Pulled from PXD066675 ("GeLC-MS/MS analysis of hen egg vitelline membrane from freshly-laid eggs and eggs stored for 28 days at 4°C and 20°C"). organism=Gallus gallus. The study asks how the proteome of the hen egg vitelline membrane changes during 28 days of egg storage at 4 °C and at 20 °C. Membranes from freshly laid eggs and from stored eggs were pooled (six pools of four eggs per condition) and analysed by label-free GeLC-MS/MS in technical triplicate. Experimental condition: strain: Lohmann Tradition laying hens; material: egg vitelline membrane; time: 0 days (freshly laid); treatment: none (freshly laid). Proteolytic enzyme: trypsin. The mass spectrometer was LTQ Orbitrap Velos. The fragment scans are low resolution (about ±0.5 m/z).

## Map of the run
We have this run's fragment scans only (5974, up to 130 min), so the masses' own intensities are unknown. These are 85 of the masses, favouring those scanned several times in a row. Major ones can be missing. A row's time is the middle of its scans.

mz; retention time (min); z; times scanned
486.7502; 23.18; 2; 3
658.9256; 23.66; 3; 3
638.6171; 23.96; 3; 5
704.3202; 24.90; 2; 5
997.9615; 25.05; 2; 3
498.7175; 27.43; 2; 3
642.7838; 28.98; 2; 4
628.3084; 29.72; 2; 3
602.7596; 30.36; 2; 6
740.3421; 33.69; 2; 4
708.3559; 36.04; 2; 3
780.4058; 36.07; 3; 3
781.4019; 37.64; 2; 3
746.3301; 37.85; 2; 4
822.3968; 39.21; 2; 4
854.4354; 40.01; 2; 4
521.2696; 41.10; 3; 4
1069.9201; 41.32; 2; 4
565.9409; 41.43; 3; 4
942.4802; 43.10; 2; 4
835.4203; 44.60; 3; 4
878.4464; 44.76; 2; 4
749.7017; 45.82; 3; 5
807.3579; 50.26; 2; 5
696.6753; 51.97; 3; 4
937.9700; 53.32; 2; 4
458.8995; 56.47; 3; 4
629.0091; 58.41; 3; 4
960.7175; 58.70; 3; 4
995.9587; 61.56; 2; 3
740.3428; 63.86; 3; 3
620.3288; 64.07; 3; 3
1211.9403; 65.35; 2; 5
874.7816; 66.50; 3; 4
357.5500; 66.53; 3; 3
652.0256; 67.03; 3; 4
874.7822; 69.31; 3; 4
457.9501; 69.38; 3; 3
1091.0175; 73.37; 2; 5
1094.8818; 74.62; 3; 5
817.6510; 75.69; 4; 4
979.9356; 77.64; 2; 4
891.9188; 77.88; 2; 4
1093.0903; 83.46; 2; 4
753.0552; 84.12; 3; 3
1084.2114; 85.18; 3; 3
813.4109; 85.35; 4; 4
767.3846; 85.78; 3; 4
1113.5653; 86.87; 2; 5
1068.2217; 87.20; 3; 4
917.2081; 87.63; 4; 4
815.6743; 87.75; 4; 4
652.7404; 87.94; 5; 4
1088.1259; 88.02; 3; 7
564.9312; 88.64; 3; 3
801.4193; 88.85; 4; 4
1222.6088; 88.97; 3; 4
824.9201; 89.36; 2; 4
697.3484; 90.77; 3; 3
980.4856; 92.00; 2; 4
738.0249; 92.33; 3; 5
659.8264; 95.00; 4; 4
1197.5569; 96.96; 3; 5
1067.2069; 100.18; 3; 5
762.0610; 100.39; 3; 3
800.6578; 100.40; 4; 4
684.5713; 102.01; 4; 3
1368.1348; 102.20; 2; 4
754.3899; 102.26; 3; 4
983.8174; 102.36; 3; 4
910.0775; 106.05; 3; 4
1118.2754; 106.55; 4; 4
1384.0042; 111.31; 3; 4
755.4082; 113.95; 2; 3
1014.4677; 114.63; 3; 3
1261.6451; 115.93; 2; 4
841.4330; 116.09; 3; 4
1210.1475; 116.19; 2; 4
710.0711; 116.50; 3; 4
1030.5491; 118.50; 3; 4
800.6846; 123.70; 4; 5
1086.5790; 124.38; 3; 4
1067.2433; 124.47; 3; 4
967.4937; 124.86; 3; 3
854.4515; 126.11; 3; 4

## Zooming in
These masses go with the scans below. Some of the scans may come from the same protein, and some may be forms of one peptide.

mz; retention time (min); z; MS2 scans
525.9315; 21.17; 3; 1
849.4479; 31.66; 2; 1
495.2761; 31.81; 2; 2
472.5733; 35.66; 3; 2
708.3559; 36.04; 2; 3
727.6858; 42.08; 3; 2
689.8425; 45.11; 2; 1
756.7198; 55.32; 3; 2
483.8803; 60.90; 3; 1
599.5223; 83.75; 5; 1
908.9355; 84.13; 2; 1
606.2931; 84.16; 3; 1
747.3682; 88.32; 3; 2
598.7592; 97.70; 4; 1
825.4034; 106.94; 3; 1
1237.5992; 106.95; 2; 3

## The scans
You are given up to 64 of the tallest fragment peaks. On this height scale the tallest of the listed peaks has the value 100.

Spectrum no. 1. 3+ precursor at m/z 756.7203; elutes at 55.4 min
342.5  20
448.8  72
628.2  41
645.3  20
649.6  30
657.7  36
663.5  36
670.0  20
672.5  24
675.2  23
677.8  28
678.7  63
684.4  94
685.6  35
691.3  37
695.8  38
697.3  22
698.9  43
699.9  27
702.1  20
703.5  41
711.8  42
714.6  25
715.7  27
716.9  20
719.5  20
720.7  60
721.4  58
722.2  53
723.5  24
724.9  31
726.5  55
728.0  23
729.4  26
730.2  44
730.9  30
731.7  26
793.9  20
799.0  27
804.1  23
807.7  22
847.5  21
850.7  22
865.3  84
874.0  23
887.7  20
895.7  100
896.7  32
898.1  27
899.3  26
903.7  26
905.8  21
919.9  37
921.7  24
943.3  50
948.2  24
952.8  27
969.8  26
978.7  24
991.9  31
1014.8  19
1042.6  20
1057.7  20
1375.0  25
First choice: AILELSEDGEKSTPNPGVNAAR
Assignment confidence: 90%
Annotated peaks:
657.7	y_19^3
684.4	y_7
685.6	y_7 13C
695.8	y_20^3
865.3	y_17^2
895.7	y_9
896.7	y_9 13C
919.9	b_18^2
921.7	y_18^2
1042.6	y_20^2
1057.7	b_10

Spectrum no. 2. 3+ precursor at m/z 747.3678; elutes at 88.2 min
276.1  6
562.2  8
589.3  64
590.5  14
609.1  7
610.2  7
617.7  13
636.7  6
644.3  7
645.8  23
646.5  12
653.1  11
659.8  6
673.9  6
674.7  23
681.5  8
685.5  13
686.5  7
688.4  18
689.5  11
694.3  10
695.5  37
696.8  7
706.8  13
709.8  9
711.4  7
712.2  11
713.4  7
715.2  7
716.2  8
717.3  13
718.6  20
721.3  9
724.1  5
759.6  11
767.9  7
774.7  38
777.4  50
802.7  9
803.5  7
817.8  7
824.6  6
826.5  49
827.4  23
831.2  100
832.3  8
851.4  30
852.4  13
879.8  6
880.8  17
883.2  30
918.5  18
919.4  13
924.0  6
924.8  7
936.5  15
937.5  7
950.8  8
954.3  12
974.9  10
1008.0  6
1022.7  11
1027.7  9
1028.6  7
First choice: VSFAAC[Carbamidomethyl]SGRPWAVYVPTDTR
Assignment confidence: 99%
Annotated peaks:
276.1	y_2
589.3	y_5
590.5	y_5 13C
645.8	b_12^2
653.1	y_11^2
685.5	y_18^3
688.4	y_6
689.5	y_6 13C
695.5	b_13^2
759.6	y_13^2
826.5	b_15^2
851.4	y_7
852.4	y_7 13C
883.2	y_15^2
918.5	y_16^2 or b_9-H2O
936.5	b_9
937.5	b_9 13C
954.3	y_17^2
1027.7	y_18^2

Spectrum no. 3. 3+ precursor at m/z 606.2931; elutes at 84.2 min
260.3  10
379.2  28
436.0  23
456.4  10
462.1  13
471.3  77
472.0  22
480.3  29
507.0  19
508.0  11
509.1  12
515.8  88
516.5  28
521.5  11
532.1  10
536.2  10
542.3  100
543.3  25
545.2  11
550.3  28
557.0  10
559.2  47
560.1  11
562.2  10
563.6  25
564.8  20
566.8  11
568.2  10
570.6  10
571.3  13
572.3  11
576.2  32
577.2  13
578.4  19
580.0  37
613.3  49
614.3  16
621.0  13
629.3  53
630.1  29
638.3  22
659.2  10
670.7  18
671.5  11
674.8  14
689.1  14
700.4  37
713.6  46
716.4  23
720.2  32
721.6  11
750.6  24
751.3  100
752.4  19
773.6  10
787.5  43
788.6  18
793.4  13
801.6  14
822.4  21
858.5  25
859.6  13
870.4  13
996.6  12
First choice: QLGC[Carbamidomethyl]GTALSAASSAYFGR
Assignment confidence: 99%
Annotated peaks:
379.2	y_3
471.3	b_10-H2O^2
480.3	b_10^2
509.1	y_10^2
515.8	b_11^2
542.3	y_4
543.3	y_4 13C
559.2	b_12^2
613.3	y_5
614.3	y_5 13C
629.3	b_14-H2O^2
638.3	b_14^2
700.4	y_6
720.2	b_15^2
787.5	y_7
793.4	b_16^2
858.5	y_8
859.6	y_8 13C

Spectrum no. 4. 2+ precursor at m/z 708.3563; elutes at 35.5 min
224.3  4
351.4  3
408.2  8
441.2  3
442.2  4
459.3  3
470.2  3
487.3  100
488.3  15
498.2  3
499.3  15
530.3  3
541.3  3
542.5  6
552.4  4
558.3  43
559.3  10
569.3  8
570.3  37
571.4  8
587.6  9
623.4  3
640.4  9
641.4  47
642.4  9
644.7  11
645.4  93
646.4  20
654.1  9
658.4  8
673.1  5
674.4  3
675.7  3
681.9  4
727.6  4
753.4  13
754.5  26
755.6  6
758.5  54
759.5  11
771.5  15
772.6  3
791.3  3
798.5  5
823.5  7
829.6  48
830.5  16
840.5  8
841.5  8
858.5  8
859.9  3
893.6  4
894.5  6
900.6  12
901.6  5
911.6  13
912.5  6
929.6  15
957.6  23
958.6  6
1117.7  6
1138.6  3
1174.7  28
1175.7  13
First choice: QLGC[Carbamidomethyl]GAALSAPGSAR
Assignment confidence: 99%
Annotated peaks:
224.3	b_2-H2O
441.2	b_4-H2O
442.2	b_4-NH3
459.3	b_4
487.3	y_5
499.3	b_5-NH3
541.3	y_6-NH3
558.3	y_6
569.3	b_6-H2O
570.3	b_6-NH3
571.4	b_6-NH3 13C
640.4	b_7-H2O
641.4	b_7-NH3
642.4	b_7-NH3 13C
644.7	y_14^2
645.4	y_7
646.4	y_7 13C
658.4	b_7
753.4	b_8-H2O
754.5	b_8-NH3
755.6	b_8-NH3 13C
758.5	y_8
759.5	y_8 13C
771.5	b_8
772.6	b_8 13C
829.6	y_9
830.5	y_9 13C
840.5	b_9-H2O
841.5	b_9-NH3
858.5	b_9
900.6	y_10
911.6	b_10-H2O
929.6	b_10
957.6	y_11
958.6	y_11 13C
1117.7	y_12
1174.7	y_13
1175.7	y_13 13C

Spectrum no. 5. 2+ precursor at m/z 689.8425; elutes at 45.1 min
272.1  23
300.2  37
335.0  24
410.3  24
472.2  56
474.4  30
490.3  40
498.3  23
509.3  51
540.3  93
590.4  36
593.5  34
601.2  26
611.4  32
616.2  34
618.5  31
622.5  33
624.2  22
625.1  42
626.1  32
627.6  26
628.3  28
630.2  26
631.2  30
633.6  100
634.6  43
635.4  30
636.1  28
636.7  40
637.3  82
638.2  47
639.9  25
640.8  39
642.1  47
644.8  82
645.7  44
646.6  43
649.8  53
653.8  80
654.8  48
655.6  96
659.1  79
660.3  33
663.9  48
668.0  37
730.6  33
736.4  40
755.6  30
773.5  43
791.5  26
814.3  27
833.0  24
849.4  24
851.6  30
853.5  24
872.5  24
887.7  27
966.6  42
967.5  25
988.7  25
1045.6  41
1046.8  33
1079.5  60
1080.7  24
First choice: IWLDDVKC[Carbamidomethyl]SSR
Assignment confidence: 98%
Annotated peaks:
272.1	a_2
300.2	b_2
509.3	y_4
540.3	y_9^2
633.6	y_10^2
637.3	y_5
736.4	y_6
851.6	y_7
853.5	b_7-NH3
966.6	y_8
967.5	y_8 13C
1079.5	y_9

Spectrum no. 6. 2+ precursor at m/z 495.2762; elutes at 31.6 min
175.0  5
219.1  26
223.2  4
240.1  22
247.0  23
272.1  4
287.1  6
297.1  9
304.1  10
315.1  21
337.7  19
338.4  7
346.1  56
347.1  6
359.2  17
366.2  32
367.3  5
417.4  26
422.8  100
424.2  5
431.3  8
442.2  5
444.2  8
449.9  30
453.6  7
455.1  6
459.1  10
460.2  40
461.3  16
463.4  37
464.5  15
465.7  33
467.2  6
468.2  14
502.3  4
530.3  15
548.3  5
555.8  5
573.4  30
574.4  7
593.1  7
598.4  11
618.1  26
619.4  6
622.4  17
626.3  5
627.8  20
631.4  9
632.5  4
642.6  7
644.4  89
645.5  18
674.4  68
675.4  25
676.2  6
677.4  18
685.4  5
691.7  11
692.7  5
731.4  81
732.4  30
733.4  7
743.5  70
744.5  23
First choice: M[Oxidation]VVALTSPR
Assignment confidence: 99%
Annotated peaks:
175.0	y_1
219.1	a_2
247.0	b_2
272.1	y_2
346.1	b_3
359.2	y_3
417.4	b_4
442.2	y_4-H2O
460.2	y_4
461.3	y_4 13C
530.3	b_5
573.4	y_5
574.4	y_5 13C
626.3	y_6-H2O
631.4	b_6
632.5	b_6 13C
644.4	y_6
645.5	y_6 13C
743.5	y_7
744.5	y_7 13C

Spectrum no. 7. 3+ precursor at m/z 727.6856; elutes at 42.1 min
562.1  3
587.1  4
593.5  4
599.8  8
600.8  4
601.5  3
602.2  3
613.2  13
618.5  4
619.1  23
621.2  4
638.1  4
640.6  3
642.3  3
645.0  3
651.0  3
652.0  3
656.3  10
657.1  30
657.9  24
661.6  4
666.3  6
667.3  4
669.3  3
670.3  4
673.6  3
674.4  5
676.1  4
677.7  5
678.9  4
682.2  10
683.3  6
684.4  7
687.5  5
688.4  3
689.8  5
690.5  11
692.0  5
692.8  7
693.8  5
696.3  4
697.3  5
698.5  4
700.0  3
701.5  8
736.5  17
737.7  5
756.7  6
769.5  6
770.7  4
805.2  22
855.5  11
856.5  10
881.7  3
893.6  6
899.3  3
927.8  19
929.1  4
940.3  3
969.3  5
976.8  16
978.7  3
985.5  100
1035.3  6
First choice: LVDGSTHC[Carbamidomethyl]SGRIEVFYGQR
Assignment confidence: 99%
Annotated peaks:
656.3	y_11^2
670.3	y_5
736.5	y_12^2
769.5	y_6
805.2	y_13^2
855.5	y_14^2
927.8	y_16^2

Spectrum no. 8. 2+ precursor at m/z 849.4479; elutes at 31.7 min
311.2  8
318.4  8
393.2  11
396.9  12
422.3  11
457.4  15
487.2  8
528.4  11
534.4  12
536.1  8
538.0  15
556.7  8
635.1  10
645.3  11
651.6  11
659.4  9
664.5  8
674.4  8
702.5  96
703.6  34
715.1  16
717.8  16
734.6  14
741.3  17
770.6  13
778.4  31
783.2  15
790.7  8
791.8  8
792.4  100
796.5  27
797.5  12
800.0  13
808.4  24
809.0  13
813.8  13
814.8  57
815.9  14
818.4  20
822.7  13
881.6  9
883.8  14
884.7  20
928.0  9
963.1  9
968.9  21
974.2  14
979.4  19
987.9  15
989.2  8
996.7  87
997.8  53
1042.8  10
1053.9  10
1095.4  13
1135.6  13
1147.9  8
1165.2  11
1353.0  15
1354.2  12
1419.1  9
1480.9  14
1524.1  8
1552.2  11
First choice: DGRGAAQNIIPASTGAAK
Assignment confidence: 98%
Annotated peaks:
311.2	b_3-H2O
457.4	b_5
528.4	b_6
534.4	y_6
702.5	y_8
703.6	y_8 13C
741.3	b_16^2
770.6	b_8
792.4	y_17^2
883.8	b_9
996.7	b_10
997.8	b_10 13C
1042.8	y_11
1147.9	b_12-NH3
1353.0	b_14
1480.9	b_16

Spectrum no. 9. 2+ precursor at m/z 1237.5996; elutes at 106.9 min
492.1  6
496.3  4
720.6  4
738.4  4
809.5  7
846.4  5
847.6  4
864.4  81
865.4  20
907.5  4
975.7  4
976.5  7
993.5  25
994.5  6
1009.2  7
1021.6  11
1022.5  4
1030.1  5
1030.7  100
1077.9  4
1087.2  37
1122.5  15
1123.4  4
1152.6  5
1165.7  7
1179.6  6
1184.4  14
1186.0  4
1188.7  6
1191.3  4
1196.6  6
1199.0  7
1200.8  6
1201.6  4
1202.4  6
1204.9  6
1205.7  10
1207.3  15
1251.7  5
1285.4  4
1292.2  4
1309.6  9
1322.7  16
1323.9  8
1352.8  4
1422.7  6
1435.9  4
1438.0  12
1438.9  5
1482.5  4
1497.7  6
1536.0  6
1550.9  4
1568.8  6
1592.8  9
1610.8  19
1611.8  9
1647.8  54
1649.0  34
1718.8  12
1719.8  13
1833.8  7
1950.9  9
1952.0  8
First choice: TSILPEDAPLDVTEEPFQTSER
Assignment confidence: 99%
Annotated peaks:
492.1	y_4
738.4	b_7-H2O
809.5	b_8-H2O
846.4	y_7-H2O
864.4	y_7
865.4	y_7 13C
976.5	y_8-NH3
993.5	y_8
994.5	y_8 13C
1021.6	y_18-H2O^2
1030.7	y_18^2
1087.2	y_19^2
1122.5	y_9
1123.4	y_9 13C
1152.6	b_11
1251.7	b_12
1322.7	y_11
1352.8	b_13
1550.9	y_13
1592.8	b_15-H2O
1610.8	b_15
1611.8	b_15 13C
1647.8	y_14
1649.0	y_14 13C
1718.8	y_15
1719.8	y_15 13C
1833.8	y_16

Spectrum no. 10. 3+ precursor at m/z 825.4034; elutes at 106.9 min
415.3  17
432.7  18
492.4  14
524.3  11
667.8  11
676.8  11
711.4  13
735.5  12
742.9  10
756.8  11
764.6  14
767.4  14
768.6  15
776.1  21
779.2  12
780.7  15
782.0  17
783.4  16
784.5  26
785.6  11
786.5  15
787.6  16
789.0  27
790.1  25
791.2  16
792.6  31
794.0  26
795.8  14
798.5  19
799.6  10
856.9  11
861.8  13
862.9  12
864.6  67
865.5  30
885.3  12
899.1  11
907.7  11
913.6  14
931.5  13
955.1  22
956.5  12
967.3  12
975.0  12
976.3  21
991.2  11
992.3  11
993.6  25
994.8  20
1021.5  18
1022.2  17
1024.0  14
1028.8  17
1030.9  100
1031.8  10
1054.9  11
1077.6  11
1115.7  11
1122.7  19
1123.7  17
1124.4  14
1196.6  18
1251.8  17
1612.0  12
Same neutral mass as scan 9, at another charge and at about the same time. The peaks in common include scan 9's b_12, y_4, y_7, y_8, y_9 and y_18^2.
First choice: TSILPEDAPLDVTEEPFQTSER
Assignment confidence: 90%
Annotated peaks:
415.3	b_4
492.4	y_4
767.4	y_6
776.1	y_13^2
864.6	y_7
865.5	y_7 13C
993.6	y_8
994.8	y_8 13C
1030.9	y_18^2
1122.7	y_9
1123.7	y_9 13C
1251.8	b_12

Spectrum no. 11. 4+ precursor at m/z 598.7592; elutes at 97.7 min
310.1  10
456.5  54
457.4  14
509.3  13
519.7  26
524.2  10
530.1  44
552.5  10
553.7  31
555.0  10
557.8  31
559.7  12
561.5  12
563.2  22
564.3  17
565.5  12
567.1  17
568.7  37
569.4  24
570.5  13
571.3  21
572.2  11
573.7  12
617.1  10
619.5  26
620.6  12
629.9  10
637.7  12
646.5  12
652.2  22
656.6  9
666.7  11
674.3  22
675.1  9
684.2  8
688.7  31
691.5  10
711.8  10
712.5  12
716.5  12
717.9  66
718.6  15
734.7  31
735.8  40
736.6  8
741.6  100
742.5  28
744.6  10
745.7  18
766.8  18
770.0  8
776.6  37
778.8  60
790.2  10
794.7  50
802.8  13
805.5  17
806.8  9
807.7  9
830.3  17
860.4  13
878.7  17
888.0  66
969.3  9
First choice: unassigned

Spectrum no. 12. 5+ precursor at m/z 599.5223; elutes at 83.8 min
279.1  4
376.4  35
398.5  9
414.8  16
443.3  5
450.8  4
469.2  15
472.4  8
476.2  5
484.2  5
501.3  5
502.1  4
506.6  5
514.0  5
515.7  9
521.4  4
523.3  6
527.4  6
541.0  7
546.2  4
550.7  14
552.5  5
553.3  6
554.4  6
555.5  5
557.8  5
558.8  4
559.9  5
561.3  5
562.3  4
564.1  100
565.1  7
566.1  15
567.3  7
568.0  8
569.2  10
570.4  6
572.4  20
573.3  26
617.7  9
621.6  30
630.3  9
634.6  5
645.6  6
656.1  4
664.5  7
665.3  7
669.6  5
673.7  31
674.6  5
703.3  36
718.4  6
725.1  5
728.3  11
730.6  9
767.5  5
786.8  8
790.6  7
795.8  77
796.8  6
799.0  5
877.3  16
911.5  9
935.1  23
First choice: IRPLTSLDHPQSPFYDPEGGSIKLVAR
Assignment confidence: 90%
Annotated peaks:
469.2	y_13^3
564.1	y_11^2
566.1	b_10^2
621.6	y_12^2
630.3	b_11^2
673.7	b_12^2
703.3	y_13^2
795.8	b_14^2
877.3	b_15^2

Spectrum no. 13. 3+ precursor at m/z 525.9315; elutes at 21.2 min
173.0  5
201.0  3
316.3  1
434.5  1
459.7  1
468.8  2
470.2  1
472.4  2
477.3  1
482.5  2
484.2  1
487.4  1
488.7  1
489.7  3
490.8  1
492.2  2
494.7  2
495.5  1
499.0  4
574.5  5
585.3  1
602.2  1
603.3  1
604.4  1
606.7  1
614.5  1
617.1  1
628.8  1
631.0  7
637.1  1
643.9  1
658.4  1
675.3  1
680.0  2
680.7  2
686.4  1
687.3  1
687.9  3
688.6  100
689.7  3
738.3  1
First choice: TVDLNNC[Carbamidomethyl]QEKVQK
Assignment confidence: 95%
Annotated peaks:
173.0	a_2
201.0	b_2
574.5	y_9^2
631.0	y_10^2
688.6	y_11^2

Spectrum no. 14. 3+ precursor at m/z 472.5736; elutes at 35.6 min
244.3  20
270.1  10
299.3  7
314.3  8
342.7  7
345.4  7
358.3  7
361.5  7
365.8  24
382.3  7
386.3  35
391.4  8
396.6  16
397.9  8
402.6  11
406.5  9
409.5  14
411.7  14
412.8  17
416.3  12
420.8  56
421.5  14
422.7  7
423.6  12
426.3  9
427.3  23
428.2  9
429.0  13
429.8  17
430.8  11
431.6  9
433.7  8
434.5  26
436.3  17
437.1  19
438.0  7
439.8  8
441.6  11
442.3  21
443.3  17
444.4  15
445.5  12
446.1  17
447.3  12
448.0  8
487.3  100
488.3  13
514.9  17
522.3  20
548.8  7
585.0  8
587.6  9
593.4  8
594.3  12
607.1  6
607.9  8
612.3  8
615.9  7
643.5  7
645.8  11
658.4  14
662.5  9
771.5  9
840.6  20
First choice: QLGC[Carbamidomethyl]GAALSAPGSAR
Assignment confidence: 85%
Annotated peaks:
299.3	b_3
386.3	b_8^2
420.8	b_9-H2O^2
429.8	b_9^2
487.3	y_5
488.3	y_5 13C
612.3	b_14-H2O^2
658.4	b_7

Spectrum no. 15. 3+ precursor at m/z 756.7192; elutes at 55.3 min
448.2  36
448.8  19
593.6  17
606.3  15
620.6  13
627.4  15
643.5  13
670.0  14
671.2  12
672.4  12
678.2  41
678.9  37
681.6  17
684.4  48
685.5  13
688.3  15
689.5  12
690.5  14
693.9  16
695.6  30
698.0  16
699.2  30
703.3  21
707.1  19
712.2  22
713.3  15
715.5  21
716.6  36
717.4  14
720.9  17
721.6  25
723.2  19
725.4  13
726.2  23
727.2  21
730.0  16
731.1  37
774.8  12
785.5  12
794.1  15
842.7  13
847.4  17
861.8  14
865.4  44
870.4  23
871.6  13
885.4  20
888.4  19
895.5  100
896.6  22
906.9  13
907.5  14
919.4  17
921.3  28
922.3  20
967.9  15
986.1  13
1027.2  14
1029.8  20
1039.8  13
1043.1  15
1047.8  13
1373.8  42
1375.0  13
Same precursor as scan 1 and at about the same time. Recurring here: scan 1's b_18^2, y_7, y_9, y_18^2 and y_20^3.
First choice: AILELSEDGEKSTPNPGVNAAR
Assignment confidence: 99%
Annotated peaks:
593.6	b_11^2
606.3	y_12^2
627.4	b_6
684.4	y_7
685.5	y_7 13C
695.6	y_20^3
699.2	y_14^2
895.5	y_9
896.6	y_9 13C
919.4	b_18^2
921.3	y_18^2
986.1	y_19^2
1047.8	b_21^2
1373.8	b_13
1375.0	b_13 13C

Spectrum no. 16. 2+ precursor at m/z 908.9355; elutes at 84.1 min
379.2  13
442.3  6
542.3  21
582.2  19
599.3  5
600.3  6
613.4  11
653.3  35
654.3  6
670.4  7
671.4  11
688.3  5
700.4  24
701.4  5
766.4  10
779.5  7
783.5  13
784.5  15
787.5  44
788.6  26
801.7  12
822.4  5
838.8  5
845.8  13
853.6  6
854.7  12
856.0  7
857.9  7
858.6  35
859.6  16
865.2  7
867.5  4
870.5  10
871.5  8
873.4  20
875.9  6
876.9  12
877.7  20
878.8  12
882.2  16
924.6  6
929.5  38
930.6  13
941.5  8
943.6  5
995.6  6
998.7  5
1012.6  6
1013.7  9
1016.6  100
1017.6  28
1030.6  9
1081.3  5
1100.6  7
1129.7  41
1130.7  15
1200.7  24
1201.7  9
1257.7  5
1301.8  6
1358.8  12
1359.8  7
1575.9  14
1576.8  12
The same neutral mass as scan 3, at another charge and at about the same time. The peaks in common include that scan's y_3, y_4, y_5, y_6, y_7 and y_8.
First choice: QLGC[Carbamidomethyl]GTALSAASSAYFGR
Assignment confidence: 99%
Annotated peaks:
379.2	y_3
442.3	b_4-NH3
542.3	y_4
599.3	b_6-H2O
600.3	b_6-NH3
613.4	y_5
670.4	b_7-H2O
671.4	b_7-NH3
700.4	y_6
701.4	y_6 13C
779.5	y_16-H2O^2
783.5	b_8-H2O
784.5	b_8-NH3
787.5	y_7
801.7	b_8
858.6	y_8
859.6	y_8 13C
870.5	b_9-H2O
929.5	y_9
930.6	y_9 13C
941.5	b_10-H2O
998.7	y_10-H2O
1012.6	b_11-H2O
1016.6	y_10
1017.6	y_10 13C
1030.6	b_11
1100.6	b_12-NH3
1129.7	y_11
1130.7	y_11 13C
1200.7	y_12
1201.7	y_12 13C
1257.7	b_14-H2O
1301.8	y_13
1358.8	y_14
1359.8	y_14 13C
1575.9	y_16
1576.8	y_16 13C

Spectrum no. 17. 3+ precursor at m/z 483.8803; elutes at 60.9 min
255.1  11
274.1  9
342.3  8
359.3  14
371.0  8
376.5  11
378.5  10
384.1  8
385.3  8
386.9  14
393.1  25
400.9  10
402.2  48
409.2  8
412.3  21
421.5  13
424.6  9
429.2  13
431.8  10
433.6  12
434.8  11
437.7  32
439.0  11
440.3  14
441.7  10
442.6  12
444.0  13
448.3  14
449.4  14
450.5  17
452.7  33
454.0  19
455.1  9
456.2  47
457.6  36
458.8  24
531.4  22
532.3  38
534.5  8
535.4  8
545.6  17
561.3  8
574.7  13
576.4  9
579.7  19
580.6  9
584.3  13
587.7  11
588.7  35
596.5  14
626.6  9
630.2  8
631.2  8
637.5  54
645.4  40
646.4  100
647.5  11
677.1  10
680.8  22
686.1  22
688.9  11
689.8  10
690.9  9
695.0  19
First choice: ASDLFLGSM[Oxidation]EPSR, carrying an aluminium ion in place of three protons (+23.958 Da) at an undetermined site
Assignment confidence: 90%
Annotated peaks:
274.1	b_3
359.3	y_3
402.2	y_7^2
532.3	y_9^2
588.7	y_10^2
646.4	y_11^2

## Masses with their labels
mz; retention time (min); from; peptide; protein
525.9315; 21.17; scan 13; TVDLNNC[Carbamidomethyl]QEKVQK; VTG2
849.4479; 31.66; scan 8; DGRGAAQNIIPASTGAAK; GAPDH
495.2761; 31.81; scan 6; M[Oxidation]VVALTSPR; VTG2
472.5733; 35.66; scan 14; QLGC[Carbamidomethyl]GAALSAPGSAR; CD163L
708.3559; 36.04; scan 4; QLGC[Carbamidomethyl]GAALSAPGSAR; CD163L
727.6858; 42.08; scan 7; LVDGSTHC[Carbamidomethyl]SGRIEVFYGQR; CD163L
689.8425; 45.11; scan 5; IWLDDVKC[Carbamidomethyl]SSR; CD163L
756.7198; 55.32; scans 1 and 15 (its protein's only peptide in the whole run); AILELSEDGEKSTPNPGVNAAR; SERPINF1 (rests on one peptide)
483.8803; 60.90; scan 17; ASDLFLGSM[Oxidation]EPSR and an aluminium ion in place of three protons (+23.958 Da), position not fixed by the fragments; OvoglobulinG2 type AA (I0J172)
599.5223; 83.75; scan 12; IRPLTSLDHPQSPFYDPEGGSIKLVAR; SPON1
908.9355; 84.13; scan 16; QLGC[Carbamidomethyl]GTALSAASSAYFGR; a variant or close relative of CD163L
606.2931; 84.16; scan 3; QLGC[Carbamidomethyl]GTALSAASSAYFGR; a variant or close relative of CD163L
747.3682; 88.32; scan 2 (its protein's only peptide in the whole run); VSFAAC[Carbamidomethyl]SGRPWAVYVPTDTR; CDH1 (rests on one peptide)
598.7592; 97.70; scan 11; no label; -
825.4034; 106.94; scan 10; TSILPEDAPLDVTEEPFQTSER; VTG2
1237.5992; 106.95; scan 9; TSILPEDAPLDVTEEPFQTSER; VTG2

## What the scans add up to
- Scans 3, 4, 5, 7, 14 and 16: 4 peptides of Soluble scavenger receptor cysteine-rich domain-containing protein SSC5D (CD163L, A0A8V0XR98) or of its close relatives.
- Scans 6, 9, 10 and 13: 3 peptides of Vitellogenin-2 (VTG2, P02845). These scans cover residues 182-194, 929-950 and 1515-1523 of its 1850 residues.